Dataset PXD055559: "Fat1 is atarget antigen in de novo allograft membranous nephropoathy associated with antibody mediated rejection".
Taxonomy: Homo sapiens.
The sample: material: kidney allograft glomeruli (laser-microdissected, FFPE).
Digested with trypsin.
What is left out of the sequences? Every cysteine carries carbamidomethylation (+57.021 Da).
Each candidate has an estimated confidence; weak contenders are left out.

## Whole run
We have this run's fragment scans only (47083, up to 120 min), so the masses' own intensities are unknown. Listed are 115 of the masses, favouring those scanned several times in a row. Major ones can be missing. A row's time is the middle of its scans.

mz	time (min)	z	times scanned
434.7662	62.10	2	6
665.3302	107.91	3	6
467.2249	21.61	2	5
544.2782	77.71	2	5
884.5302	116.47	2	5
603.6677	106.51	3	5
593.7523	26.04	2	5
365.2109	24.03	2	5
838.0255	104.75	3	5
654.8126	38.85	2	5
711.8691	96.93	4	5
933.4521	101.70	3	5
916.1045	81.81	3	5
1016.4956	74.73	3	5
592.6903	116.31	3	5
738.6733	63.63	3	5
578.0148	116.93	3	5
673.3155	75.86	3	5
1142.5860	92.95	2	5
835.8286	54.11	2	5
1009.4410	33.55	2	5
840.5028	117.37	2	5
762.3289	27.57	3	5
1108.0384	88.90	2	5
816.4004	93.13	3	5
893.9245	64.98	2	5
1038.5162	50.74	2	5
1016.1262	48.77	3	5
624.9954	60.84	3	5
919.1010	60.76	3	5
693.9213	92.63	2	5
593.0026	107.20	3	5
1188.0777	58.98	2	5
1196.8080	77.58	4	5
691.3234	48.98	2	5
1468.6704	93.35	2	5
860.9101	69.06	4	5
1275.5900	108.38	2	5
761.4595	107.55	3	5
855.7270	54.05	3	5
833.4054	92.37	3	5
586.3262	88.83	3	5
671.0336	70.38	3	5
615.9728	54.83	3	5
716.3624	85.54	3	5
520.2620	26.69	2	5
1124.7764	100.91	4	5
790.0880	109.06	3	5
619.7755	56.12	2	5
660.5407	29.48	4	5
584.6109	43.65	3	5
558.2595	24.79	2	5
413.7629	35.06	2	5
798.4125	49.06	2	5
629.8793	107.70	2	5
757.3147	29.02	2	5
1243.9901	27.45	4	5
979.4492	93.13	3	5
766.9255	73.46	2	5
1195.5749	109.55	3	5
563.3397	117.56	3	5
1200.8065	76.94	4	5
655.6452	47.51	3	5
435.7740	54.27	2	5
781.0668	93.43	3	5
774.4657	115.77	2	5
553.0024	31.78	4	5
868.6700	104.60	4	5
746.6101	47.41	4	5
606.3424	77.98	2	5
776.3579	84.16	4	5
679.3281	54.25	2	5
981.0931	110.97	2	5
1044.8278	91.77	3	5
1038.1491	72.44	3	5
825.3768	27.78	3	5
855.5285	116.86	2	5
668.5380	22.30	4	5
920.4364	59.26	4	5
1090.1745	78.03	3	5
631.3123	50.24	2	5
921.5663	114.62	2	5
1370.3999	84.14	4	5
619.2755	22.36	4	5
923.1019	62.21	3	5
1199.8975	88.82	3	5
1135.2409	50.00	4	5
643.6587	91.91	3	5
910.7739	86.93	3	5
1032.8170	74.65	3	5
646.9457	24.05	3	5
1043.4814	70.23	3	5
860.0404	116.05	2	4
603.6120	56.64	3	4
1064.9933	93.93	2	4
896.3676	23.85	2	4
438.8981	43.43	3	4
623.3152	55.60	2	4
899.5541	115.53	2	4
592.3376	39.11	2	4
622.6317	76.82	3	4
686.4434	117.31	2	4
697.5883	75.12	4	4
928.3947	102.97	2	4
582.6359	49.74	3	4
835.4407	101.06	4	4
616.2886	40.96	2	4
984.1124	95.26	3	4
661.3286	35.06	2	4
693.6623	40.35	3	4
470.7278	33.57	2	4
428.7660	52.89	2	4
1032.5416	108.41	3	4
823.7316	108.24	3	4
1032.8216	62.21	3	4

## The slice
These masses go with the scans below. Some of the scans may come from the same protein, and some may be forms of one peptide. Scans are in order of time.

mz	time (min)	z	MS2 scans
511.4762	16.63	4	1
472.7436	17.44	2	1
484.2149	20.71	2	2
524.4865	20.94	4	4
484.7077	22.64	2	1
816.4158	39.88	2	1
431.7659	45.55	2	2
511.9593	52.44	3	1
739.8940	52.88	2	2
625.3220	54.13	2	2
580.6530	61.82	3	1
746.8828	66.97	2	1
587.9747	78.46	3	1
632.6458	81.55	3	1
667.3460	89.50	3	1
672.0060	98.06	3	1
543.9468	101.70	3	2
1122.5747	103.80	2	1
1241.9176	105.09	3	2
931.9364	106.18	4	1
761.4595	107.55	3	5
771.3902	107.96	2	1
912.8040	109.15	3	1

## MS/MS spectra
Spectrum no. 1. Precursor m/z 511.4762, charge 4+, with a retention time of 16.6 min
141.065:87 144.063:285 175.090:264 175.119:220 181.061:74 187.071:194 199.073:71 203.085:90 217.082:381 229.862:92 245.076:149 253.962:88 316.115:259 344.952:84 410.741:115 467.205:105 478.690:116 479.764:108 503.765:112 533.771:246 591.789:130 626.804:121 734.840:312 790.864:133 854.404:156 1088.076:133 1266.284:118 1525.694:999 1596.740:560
Suggested sequence: MADEAGSEADHEGTHSTK(+14.02)R [0.30]; alternatively MADEAGSEADHE(+14.02)GTHSTKR [0.05]; alternatively another sequence or form [0.65]
Protein: Fibrinogen alpha chain (FGA, P02671), if the peptide is right
Peak assignments, taking the likeliest candidate: 175.12 y1, 533.77 y9++, 626.80 y11++, 734.84 y13++, 1525.69 y14, 1596.74 y15, 203.09 b2, 175.09 a2, 187.07 internal AD, 217.08 internal SE, 245.08 internal DE, 316.12 internal ADE

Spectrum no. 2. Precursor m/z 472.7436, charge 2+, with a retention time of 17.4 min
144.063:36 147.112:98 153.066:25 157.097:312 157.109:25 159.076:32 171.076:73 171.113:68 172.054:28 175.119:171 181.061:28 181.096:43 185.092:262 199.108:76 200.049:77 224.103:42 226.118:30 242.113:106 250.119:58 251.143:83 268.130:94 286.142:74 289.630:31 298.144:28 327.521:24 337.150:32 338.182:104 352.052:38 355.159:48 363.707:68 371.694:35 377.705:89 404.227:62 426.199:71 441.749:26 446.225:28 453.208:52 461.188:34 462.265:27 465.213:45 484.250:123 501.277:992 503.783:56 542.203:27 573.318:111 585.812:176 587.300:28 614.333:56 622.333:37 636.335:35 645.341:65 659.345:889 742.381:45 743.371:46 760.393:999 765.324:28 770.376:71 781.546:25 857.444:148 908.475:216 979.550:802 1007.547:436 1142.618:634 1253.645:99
Suggested sequence: SPTSAPTQR [0.99]
Protein: Tensin-2 (TNS2, Q63HR2)
Peak assignments: 175.12 y1, 404.23 y3, 501.28 y4, 251.14 y4++, 659.35 y6, 760.39 y7, 857.44 y8, 185.09 b2, 286.14 b3, 770.38 b8, 157.11 y1-H2O, 484.25 y4-NH3, 742.38 y7-H2O, 743.37 y7-NH3, 371.69 y7-H2O++, 268.13 b3-H2O, 355.16 b4-H2O, 426.20 b5-H2O, 157.10 a2, 159.08 internal SA, 171.11 internal PT-CO, 181.10 internal PT-H2O, 199.11 internal PT

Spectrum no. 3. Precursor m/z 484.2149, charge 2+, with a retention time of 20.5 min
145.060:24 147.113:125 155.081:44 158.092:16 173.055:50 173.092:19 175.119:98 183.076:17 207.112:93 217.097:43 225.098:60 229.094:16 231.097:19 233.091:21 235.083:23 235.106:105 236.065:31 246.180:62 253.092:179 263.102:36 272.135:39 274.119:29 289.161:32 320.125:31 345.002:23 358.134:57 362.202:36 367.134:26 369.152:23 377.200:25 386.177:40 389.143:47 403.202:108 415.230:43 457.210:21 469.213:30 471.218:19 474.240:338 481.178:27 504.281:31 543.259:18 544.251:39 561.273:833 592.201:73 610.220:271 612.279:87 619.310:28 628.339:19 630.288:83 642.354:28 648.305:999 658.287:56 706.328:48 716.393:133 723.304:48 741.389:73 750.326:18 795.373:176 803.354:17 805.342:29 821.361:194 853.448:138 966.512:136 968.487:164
Suggested sequence: GDFSSANNR [0.99]
Protein: Fibrinogen alpha chain (FGA, P02671)
Peak assignments: 175.12 y1, 289.16 y2, 403.20 y3, 474.24 y4, 561.27 y5, 648.31 y6, 795.37 y7, 173.06 b2, 320.13 b3, 158.09 y1-NH3, 272.14 y2-NH3, 386.18 y3-NH3, 457.21 y4-NH3, 543.26 y5-H2O, 544.25 y5-NH3, 630.29 y6-H2O, 389.14 b4-H2O, 145.06 a2, 207.11 internal FS-CO, 217.10 internal FS-H2O, 229.09 internal NN, 235.11 internal FS, 263.10 internal DF

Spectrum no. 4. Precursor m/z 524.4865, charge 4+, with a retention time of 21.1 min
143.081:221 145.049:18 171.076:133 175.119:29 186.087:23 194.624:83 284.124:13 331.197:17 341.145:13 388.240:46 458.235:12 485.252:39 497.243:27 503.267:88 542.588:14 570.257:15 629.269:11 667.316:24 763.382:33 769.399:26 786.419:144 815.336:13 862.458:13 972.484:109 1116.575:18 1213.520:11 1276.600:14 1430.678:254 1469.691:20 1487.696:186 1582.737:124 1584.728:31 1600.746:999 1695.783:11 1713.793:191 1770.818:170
Suggested sequence: no peptide assigned

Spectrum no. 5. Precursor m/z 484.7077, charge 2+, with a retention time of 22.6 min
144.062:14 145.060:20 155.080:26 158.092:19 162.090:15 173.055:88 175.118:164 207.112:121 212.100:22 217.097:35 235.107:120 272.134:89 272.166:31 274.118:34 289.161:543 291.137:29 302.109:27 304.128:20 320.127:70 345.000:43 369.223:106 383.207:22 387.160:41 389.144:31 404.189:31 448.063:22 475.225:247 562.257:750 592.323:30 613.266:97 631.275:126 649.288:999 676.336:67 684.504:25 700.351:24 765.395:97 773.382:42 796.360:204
Against scan 3, the neutral mass is about 0.99 Da heavier. Recurring here: scan 3's b2, b3, y1 and y2. Shifted by that mass: that scan's y3 to 404.19, y4 to 475.23, y5 to 562.26, y6 to 649.29, y7 to 796.36.
Suggested sequence: GDFSSAN(+0.98)NR [0.98]
Protein: Fibrinogen alpha chain (FGA, P02671)
Peak assignments: 175.12 y1, 289.16 y2, 404.19 y3, 475.23 y4, 562.26 y5, 649.29 y6, 796.36 y7, 173.06 b2, 320.13 b3, 158.09 y1-NH3, 272.13 y2-NH3, 387.16 y3-NH3, 631.28 y6-H2O, 302.11 b3-H2O, 389.14 b4-H2O, 145.06 a2, 207.11 internal FS-CO, 217.10 internal FS-H2O, 235.11 internal FS

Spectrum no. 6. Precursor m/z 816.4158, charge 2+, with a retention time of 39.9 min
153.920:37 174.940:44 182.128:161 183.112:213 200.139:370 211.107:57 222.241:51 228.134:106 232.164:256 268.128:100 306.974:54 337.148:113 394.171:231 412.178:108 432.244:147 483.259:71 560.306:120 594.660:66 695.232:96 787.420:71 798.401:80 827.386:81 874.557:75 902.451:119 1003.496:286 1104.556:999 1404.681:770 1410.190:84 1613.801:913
Suggested sequence: QVGSGVTTDQVQAEAK(+14.02) [0.35]; alternatively another sequence or form [0.65]
Protein: Immunoglobulin heavy constant mu (IGHM, P01871) (or a close relative), if the peptide is right
Peak assignments: 232.16 y2, 432.24 y4, 560.31 y5, 787.42 y7, 902.45 y8, 1003.50 y9, 1104.56 y10, 1404.68 y14, 228.13 b2, 211.11 b2-NH3, 268.13 b3-NH3, 412.18 b5-NH3, 827.39 b9-H2O, 200.14 a2

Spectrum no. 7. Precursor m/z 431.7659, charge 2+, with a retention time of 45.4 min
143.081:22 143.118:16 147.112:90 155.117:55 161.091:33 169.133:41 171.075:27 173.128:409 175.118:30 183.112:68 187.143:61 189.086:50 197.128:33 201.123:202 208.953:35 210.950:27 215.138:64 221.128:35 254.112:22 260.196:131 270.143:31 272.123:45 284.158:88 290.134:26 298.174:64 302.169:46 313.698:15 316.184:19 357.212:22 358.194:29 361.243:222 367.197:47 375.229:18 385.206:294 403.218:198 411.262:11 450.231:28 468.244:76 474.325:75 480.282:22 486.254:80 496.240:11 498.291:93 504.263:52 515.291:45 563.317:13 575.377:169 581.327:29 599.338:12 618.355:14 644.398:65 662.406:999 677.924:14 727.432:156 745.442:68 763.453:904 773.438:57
Suggested sequence: VTSTLTIK [0.99]
Protein: Immunoglobulin heavy constant mu (IGHM, P01871) (or a close relative)
Peak assignments: 147.11 y1, 260.20 y2, 361.24 y3, 474.33 y4, 575.38 y5, 662.41 y6, 763.45 y7, 201.12 b2, 644.40 y6-H2O, 745.44 y7-H2O, 183.11 b2-H2O, 270.14 b3-H2O, 173.13 a2, 161.09 internal TS-CO, 171.08 internal TS-H2O, 187.14 internal TL-CO, 189.09 internal TS, 197.13 internal TL-H2O, 215.14 internal TL, 272.12 internal TST-H2O, 284.16 internal STL-H2O, 290.13 internal TST, 298.17 internal TLT-H2O, 302.17 internal STL, 316.18 internal TLT, 403.22 internal TSTL

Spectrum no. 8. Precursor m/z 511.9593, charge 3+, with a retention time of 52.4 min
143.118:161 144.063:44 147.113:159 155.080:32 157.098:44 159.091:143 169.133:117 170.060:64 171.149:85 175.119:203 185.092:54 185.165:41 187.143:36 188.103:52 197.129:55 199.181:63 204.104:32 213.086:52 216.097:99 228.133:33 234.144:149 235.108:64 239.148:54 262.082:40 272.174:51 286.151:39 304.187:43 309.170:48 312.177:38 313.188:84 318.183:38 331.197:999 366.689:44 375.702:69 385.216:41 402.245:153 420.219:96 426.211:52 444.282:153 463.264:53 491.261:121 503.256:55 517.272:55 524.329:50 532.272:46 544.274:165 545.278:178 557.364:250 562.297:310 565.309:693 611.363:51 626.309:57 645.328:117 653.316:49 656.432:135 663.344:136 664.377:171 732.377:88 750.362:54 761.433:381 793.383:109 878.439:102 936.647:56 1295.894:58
Suggested sequence: GGK(+14.02)YAATSQVLLPSK [0.85]; alternatively another sequence or form [0.15]
Protein: Immunoglobulin heavy constant mu (IGHM, P01871) (or a close relative)
Peak assignments: 147.11 y1, 234.14 y2, 331.20 y3, 444.28 y4, 557.36 y5, 656.43 y6, 420.22 b4, 491.26 b5, 562.30 b6, 663.34 b7, 878.44 b9, 313.19 y3-H2O, 157.10 y3-H2O++, 239.15 b3-H2O, 645.33 b7-H2O, 366.69 b8-H2O++, 463.26 a5, 185.09 internal PS, 188.10 internal SQ-CO, 216.10 internal SQ, 228.13 internal QV, 235.11 internal YA

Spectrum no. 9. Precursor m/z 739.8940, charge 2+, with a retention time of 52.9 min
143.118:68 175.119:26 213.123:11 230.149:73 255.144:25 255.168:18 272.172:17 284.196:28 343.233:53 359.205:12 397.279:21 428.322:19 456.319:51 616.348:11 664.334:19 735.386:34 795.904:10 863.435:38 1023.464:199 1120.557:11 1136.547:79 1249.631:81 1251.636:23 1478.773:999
Suggested sequence: SK(+14.02)LICQATGFSPR [0.90]
Protein: Immunoglobulin heavy constant mu (IGHM, P01871) (or a close relative)
Peak assignments: 175.12 y1, 272.17 y2, 359.21 y3, 664.33 y6, 863.44 y8, 1023.46 y9, 1136.55 y10, 1249.63 y11, 230.15 b2, 343.23 b3, 456.32 b4, 616.35 b5, 255.14 y2-NH3, 213.12 b2-NH3, 428.32 a4, 1478.77 p

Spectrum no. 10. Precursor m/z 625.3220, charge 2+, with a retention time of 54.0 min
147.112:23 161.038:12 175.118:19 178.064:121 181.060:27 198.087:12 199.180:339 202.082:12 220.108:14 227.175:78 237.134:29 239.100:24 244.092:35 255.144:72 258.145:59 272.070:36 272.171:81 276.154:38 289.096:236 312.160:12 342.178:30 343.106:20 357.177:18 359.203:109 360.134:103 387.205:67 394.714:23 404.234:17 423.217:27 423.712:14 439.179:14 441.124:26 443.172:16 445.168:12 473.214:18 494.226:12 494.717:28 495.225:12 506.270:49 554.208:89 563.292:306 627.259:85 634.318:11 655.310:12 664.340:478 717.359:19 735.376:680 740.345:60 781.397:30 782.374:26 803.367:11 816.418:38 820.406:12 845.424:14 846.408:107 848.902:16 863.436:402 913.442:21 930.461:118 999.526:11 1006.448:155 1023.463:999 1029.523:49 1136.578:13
Compared with scan 9, this peptide measures about 229.14 Da lighter. Recurring here: scan 9's y1, y2, y3, y6, y8 and y9. Moved by the same mass: scan 9's b4 to 227.18 (b2 here), b5 to 387.21 (b3 here).
Suggested sequence: LICQATGFSPR [0.99]
Protein: Immunoglobulin heavy constant mu (IGHM, P01871) (or a close relative)
Peak assignments: 175.12 y1, 272.17 y2, 359.20 y3, 506.27 y4, 563.29 y5, 664.34 y6, 735.38 y7, 863.44 y8, 1023.46 y9, 227.18 b2, 387.21 b3, 255.14 y2-NH3, 342.18 y3-NH3, 717.36 y7-H2O, 845.42 y8-H2O, 846.41 y8-NH3, 423.22 y8-H2O++, 423.71 y8-NH3++, 199.18 a2, 289.10 internal CQ, 360.13 internal CQA, 473.21 internal ICQA

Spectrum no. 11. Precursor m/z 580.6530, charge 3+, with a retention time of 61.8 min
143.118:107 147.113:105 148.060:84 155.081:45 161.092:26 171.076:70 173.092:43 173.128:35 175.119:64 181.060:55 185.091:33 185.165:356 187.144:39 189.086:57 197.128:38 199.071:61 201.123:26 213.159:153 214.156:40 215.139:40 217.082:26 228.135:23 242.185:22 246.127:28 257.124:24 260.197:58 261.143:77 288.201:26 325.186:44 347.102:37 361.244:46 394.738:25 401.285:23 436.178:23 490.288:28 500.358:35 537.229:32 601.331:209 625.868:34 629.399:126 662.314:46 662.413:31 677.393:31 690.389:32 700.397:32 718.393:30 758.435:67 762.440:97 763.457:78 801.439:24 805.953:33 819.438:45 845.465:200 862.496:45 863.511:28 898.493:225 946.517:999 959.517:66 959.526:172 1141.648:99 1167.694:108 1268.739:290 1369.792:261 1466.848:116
Compared with scan 7, the neutral mass is about 877.42 Da heavier. The peaks in common include that scan's y1, y2, y3, y6 and y7.
Suggested sequence: ESGPTTYK(+14.02)VTSTLTIK [0.85]; alternatively another sequence or form [0.15]
Protein: Immunoglobulin heavy constant mu (IGHM, P01871) (or a close relative)
Peak assignments: 147.11 y1, 260.20 y2, 361.24 y3, 662.41 y6, 763.46 y7, 1167.69 y10, 1268.74 y11, 1369.79 y12, 1466.85 y13, 762.44 y14++, 805.95 y15++, 217.08 b2, 242.19 y2-H2O, 625.87 y11-H2O++, 199.07 b2-H2O, 189.09 a2

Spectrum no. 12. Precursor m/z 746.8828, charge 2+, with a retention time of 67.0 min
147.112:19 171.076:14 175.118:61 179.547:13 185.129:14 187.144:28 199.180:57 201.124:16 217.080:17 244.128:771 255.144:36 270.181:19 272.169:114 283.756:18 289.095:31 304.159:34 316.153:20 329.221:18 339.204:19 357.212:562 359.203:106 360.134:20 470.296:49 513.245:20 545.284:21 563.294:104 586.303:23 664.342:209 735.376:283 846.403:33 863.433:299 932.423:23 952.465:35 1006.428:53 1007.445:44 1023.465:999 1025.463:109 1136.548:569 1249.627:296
Against scan 9, the neutral mass is about 13.98 Da heavier. Shared peaks include scan 9's y1, y2, y3, y6, y8, y9, y10 and y11. Moved by the same mass: scan 9's b2 to 244.13, b3 to 357.21, b4 to 470.30.
Suggested sequence: SK(+27.99)LICQATGFSPR [0.85]; alternatively another sequence or form [0.15]
Protein: Immunoglobulin heavy constant mu (IGHM, P01871) (or a close relative)
Peak assignments: 175.12 y1, 272.17 y2, 359.20 y3, 563.29 y5, 664.34 y6, 735.38 y7, 863.43 y8, 1023.47 y9, 1136.55 y10, 1249.63 y11, 244.13 b2, 357.21 b3, 470.30 b4, 255.14 y2-NH3, 545.28 y5-H2O, 846.40 y8-NH3, 339.20 b3-H2O, 329.22 a3, 270.18 internal K(+27.99)L, 289.10 internal CQ, 360.13 internal CQA

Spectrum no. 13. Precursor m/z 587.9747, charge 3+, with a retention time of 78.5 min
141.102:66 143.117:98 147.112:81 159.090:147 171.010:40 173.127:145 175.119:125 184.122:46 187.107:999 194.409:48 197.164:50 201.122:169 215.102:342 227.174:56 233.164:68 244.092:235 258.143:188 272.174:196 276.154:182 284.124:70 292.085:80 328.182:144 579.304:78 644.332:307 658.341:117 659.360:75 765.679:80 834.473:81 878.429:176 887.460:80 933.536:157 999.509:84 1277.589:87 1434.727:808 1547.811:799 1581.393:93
Suggested sequence: DVLFLK(+14.02)DCVGPEVEK [0.30]; alternatively DVLFLKD(+14.02)CVGPEVEK [0.05]; alternatively another sequence or form [0.65]
Protein: Phosphoglycerate kinase 1 (PGK1, P00558), if the peptide is right
Peak assignments, taking the likeliest candidate: 147.11 y1, 276.15 y2, 658.34 y6, 644.33 y11++, 1434.73 y12, 1547.81 y13, 215.10 b2, 328.18 b3, 258.14 y2-H2O, 187.11 a2, 284.12 internal GPE

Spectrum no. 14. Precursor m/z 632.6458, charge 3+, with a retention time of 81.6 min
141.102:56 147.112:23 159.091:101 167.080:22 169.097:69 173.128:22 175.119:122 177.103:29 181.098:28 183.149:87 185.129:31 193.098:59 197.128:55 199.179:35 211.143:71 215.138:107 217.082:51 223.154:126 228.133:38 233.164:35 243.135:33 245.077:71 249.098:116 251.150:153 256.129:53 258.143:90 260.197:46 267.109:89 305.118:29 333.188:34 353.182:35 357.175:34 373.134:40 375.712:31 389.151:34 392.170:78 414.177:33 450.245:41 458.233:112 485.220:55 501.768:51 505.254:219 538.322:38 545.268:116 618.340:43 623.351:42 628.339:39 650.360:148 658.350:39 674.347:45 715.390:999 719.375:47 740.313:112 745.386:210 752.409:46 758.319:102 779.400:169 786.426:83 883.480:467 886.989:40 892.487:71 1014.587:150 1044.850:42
Suggested sequence: EHFASWPGTPAPILGCR [0.99]
Protein: Protein crumbs homolog 2 (CRB2, Q5IJ48)
Peak assignments: 175.12 y1, 392.17 y3, 505.25 y4, 618.34 y5, 715.39 y6, 786.43 y7, 883.48 y8, 267.11 b2, 414.18 b3, 758.32 b6, 249.10 b2-H2O, 740.31 b6-H2O, 141.10 internal PA-CO, 169.10 internal PA, 183.15 internal PI-CO, 211.14 internal PI, 256.13 internal PGT, 353.18 internal PGTP, 159.09 imm W

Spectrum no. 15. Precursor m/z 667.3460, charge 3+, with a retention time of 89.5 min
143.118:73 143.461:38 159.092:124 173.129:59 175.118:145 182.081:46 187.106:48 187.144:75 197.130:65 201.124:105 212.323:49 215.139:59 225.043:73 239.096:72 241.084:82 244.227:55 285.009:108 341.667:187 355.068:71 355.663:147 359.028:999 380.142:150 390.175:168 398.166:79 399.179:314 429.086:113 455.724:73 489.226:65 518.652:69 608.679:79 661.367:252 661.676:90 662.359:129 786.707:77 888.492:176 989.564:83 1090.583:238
Suggested sequence: NNK(+14.02)DSHSLTTNIMEILR [0.30]; alternatively NNKD(+14.02)SHSLTTNIMEILR [0.05]; alternatively another sequence or form [0.65]
Protein: Fibrinogen alpha chain (FGA, P02671), if the peptide is right
Peak assignments, taking the likeliest candidate: 175.12 y1, 661.37 y5, 888.49 y7, 1090.58 y9, 355.66 b6++, 399.18 b7++, 455.72 b8++, 390.18 b7-H2O++

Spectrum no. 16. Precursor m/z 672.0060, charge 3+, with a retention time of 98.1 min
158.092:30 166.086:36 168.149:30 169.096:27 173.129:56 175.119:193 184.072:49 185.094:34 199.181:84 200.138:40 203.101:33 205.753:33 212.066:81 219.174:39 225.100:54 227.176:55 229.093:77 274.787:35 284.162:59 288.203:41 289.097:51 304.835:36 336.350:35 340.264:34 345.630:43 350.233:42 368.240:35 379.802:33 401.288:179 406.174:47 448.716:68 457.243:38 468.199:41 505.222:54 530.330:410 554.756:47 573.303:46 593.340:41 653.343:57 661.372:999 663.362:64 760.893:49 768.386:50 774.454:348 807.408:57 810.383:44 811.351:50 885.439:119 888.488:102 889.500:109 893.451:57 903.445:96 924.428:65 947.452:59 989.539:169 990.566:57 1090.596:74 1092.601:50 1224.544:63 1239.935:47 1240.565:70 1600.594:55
Suggested sequence: NNK(+27.99)DSHSLTTNIMEILR [0.90]
Protein: Fibrinogen alpha chain (FGA, P02671)
Peak assignments: 175.12 y1, 288.20 y2, 401.29 y3, 530.33 y4, 661.37 y5, 774.45 y6, 888.49 y7, 989.54 y8, 1090.60 y9, 893.45 y15++, 229.09 b2, 406.17 b7++, 924.43 b8, 1240.57 b11, 158.09 y1-NH3, 593.34 y10-H2O++, 212.07 b2-NH3, 554.76 b10-H2O++, 185.09 internal TT-H2O, 199.18 internal IL-CO, 203.10 internal TT, 225.10 internal SH, 227.18 internal IL

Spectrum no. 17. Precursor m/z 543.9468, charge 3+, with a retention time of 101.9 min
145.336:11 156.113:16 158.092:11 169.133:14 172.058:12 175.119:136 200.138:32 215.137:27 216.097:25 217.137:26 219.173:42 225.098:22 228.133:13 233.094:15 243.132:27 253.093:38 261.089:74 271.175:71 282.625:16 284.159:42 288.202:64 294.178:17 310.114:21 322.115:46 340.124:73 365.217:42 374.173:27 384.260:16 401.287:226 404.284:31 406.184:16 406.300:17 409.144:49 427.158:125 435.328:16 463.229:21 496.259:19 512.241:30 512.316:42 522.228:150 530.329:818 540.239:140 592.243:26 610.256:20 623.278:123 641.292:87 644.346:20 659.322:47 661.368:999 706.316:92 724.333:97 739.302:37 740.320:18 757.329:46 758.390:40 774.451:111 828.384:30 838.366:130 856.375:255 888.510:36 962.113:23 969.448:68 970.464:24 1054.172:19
Relative to scan 16, this peptide measures about 384.18 Da lighter. Recurring here: scan 16's y1, y2, y3, y4, y5 and y6. Shifted by that mass: scan 16's b8 to 540.24 (b5 here), b11 to 856.38 (b8 here).
Suggested sequence: DSHSLTTNIMEILR [0.99]
Protein: Fibrinogen alpha chain (FGA, P02671)
Peak assignments: 175.12 y1, 288.20 y2, 401.29 y3, 530.33 y4, 661.37 y5, 774.45 y6, 340.12 b3, 427.16 b4, 540.24 b5, 641.29 b6, 856.38 b8, 158.09 y1-NH3, 271.18 y2-NH3, 384.26 y3-NH3, 512.32 y4-H2O, 644.35 y5-NH3, 322.12 b3-H2O, 409.14 b4-H2O, 522.23 b5-H2O, 623.28 b6-H2O, 838.37 b8-H2O, 828.38 a8, 200.14 internal NI-CO, 215.14 internal LT, 216.10 internal TN, 225.10 internal SH, 228.13 internal NI, 233.09 internal ME-CO, 243.13 internal EI, 261.09 internal ME, 374.17 internal IME

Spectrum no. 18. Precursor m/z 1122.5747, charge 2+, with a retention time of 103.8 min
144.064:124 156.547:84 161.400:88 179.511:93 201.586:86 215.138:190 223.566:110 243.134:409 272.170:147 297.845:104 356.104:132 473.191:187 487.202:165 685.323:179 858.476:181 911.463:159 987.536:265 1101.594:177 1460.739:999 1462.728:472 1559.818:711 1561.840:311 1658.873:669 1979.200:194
Suggested sequence: IEEDVVVTDSGIELLTCVPR [0.90]
Protein: Xaa-Pro dipeptidase (PEPD, P12955)
Peak assignments: 272.17 y2, 858.48 y7, 987.54 y8, 1460.74 y13, 1559.82 y14, 1658.87 y15, 243.13 b2, 487.20 b4, 215.14 a2

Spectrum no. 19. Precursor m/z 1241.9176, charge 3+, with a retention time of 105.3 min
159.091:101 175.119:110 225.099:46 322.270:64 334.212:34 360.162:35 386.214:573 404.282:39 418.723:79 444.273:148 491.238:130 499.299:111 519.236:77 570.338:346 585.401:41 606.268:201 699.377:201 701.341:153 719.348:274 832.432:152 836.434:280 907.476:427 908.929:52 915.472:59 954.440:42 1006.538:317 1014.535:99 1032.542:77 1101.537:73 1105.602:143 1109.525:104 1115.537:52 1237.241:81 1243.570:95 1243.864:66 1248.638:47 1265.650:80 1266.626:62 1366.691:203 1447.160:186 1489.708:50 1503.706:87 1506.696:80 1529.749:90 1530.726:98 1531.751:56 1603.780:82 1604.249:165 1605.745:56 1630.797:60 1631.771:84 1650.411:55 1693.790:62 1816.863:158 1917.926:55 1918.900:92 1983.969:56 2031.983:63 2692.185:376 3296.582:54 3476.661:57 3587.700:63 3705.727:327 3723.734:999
Suggested sequence: YFAHSILTVSEEEWNTGETYTCVVAHEALPNR [0.99]
Protein: Immunoglobulin heavy constant mu (IGHM, P01871)
Peak assignments: 175.12 y1, 386.21 y3, 499.30 y4, 570.34 y5, 699.38 y6, 836.43 y7, 418.72 y7++, 907.48 y8, 1006.54 y9, 1105.60 y10, 1265.65 y11, 1366.69 y12, 1529.75 y13, 1630.80 y14, 1816.86 y16, 908.93 y16++, 1917.93 y17, 2031.98 y18, 1109.53 y19++, 2692.19 y23, 519.24 b4, 606.27 b5, 719.35 b6, 832.43 b7, 1032.54 b9, 1248.64 b11, 1506.70 b13, 954.44 b16++, 701.34 b6-H2O, 915.47 b8-H2O, 1014.54 b9-H2O, 1604.25 b28-H2O++, 491.24 a4, 3723.73 p, 225.10 internal HS, 159.09 imm W

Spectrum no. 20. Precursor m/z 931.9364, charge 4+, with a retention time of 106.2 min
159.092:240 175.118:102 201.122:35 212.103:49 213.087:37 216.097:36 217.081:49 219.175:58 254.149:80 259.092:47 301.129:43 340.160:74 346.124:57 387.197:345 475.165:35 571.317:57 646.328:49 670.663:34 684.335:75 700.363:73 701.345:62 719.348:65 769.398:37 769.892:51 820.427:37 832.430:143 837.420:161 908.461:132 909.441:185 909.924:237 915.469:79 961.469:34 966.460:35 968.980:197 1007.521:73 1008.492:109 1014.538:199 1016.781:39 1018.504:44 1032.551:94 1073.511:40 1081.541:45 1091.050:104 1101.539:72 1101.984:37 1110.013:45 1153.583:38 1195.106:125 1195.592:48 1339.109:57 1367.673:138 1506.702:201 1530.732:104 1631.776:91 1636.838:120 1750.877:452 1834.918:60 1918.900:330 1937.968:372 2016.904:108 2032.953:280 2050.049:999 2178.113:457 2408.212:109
Compared with scan 19, this peptide measures about 0.99 Da heavier. Recurring here: that scan's b6, b7, b9, b13 and y1. Moved by the same mass: scan 19's y3 to 387.20, y5 to 571.32, y6 to 700.36, y7 to 837.42, y8 to 908.46.
Suggested sequence: YFAHSILTVSEEEWNTGETYTCVVAHEALPN(+0.98)R [0.98]
Protein: Immunoglobulin heavy constant mu (IGHM, P01871)
Peak assignments: 175.12 y1, 387.20 y3, 571.32 y5, 700.36 y6, 837.42 y7, 908.46 y8, 1007.52 y9, 1367.67 y12, 684.34 y12++, 1530.73 y13, 1631.78 y14, 909.44 y16++, 1918.90 y17, 2032.95 y18, 1110.01 y19++, 719.35 b6, 832.43 b7, 1032.55 b9, 1506.70 b13, 701.35 b6-H2O, 915.47 b8-H2O, 1014.54 b9-H2O, 201.12 internal SI, 213.09 internal PN(+0.98), 216.10 internal NT, 217.08 internal SE, 259.09 internal EE, 301.13 internal WN, 346.12 internal SEE, 475.17 internal SEEE, 159.09 imm W

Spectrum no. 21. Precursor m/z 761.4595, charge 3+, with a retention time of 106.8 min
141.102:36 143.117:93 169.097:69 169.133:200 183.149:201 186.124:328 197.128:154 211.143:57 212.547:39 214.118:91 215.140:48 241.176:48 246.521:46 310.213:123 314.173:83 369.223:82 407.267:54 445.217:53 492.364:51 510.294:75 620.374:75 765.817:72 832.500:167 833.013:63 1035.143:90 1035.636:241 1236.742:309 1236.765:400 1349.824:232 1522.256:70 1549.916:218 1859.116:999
Suggested sequence: NVPLPVIAELPPK(+14.02)VSVFVPPR [0.35]; alternatively another sequence or form [0.65]
Protein: Immunoglobulin heavy constant mu (IGHM, P01871) (or a close relative), if the peptide is right
Peak assignments: 369.22 y3, 1236.74 y11, 1349.82 y12, 1549.92 y14, 1859.12 y17, 214.12 b2, 620.37 b6, 186.12 a2, 169.13 internal VP-CO, 183.15 internal PL-CO, 197.13 internal VP, 211.14 internal PL, 310.21 internal VPL, 407.27 internal VPLP, 510.29 internal PVIAE

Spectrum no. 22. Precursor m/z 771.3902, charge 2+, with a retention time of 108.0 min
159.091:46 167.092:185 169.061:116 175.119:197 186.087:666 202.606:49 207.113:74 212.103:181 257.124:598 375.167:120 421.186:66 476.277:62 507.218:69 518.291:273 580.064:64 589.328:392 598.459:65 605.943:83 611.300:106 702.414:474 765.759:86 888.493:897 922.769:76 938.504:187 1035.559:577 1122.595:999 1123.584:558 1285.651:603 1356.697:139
Suggested sequence: ANAYSFWLATIER [0.99]
Protein: Collagen alpha-1(IV) chain (COL4A1, P02462)
Peak assignments: 175.12 y1, 518.29 y4, 589.33 y5, 702.41 y6, 888.49 y7, 1035.56 y8, 1122.60 y9, 1285.65 y10, 1356.70 y11, 186.09 b2, 257.12 b3, 507.22 b5, 169.06 b2-NH3, 421.19 internal SFW, 159.09 imm W

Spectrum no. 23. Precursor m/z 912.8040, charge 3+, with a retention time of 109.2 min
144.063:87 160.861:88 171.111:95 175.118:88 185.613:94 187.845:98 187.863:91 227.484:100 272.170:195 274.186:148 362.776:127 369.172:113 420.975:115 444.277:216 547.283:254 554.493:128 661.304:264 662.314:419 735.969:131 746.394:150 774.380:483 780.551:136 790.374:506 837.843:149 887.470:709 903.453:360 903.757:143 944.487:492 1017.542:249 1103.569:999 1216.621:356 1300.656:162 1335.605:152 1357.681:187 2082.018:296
Suggested sequence: RNDFQLIGIQDGYLSLLQDSGEVR [0.99]
Protein: Eukaryotic translation initiation factor 5A-1 (EIF5A, P63241)
Peak assignments: 175.12 y1, 274.19 y2, 547.28 y5, 662.31 y6, 790.37 y7, 903.45 y8, 1103.57 y10, 661.30 b5, 774.38 b6, 887.47 b7, 944.49 b8, 1300.66 b11, 1357.68 b12, 746.39 a6, 171.11 internal IG

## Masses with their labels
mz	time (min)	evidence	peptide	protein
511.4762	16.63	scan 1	MADEAGSEADHEGTHSTK(+14.02)R (only a guess)	FGA, if the peptide is right
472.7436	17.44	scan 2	SPTSAPTQR	TNS2
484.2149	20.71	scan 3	GDFSSANNR	FGA
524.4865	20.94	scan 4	no label	-
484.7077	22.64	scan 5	GDFSSAN(+0.98)NR	FGA
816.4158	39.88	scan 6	QVGSGVTTDQVQAEAK(+14.02) (only a guess)	IGHM (or a close relative), if the peptide is right
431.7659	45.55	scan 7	VTSTLTIK	IGHM (or a close relative)
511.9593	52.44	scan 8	GGK(+14.02)YAATSQVLLPSK	IGHM (or a close relative)
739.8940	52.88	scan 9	SK(+14.02)LICQATGFSPR	IGHM (or a close relative)
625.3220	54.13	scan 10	LICQATGFSPR	IGHM (or a close relative)
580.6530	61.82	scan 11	ESGPTTYK(+14.02)VTSTLTIK	IGHM (or a close relative)
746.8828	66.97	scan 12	SK(+27.99)LICQATGFSPR	IGHM (or a close relative)
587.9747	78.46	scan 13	DVLFLK(+14.02)DCVGPEVEK (only a guess)	PGK1, if the peptide is right
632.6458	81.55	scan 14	EHFASWPGTPAPILGCR	CRB2
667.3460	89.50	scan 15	NNK(+14.02)DSHSLTTNIMEILR (only a guess)	FGA, if the peptide is right
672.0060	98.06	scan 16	NNK(+27.99)DSHSLTTNIMEILR	FGA
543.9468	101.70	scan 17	DSHSLTTNIMEILR	FGA
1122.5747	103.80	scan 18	IEEDVVVTDSGIELLTCVPR	PEPD
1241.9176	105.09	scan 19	YFAHSILTVSEEEWNTGETYTCVVAHEALPNR	IGHM
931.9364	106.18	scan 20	YFAHSILTVSEEEWNTGETYTCVVAHEALPN(+0.98)R	IGHM
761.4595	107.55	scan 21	NVPLPVIAELPPK(+14.02)VSVFVPPR (only a guess)	IGHM (or a close relative), if the peptide is right
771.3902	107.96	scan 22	ANAYSFWLATIER	COL4A1
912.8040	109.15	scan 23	RNDFQLIGIQDGYLSLLQDSGEVR	EIF5A

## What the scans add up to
- Scans 3, 5, 16 and 17: 3 peptides of Fibrinogen alpha chain (FGA, P02671). These scans cover residues 98-123 of its 866 residues. Scans 1 and 15 may belong here too.
- Scans 7, 8, 9, 10, 11, 12, 19 and 20: 6 peptides of Immunoglobulin heavy constant mu (IGHM, P01871). These scans cover residues 62-76, 130-142, 170-185 and 392-423 of its 474 residues. 5 of the peptides could also come from a close relative. Scans 6 and 21 may belong here too.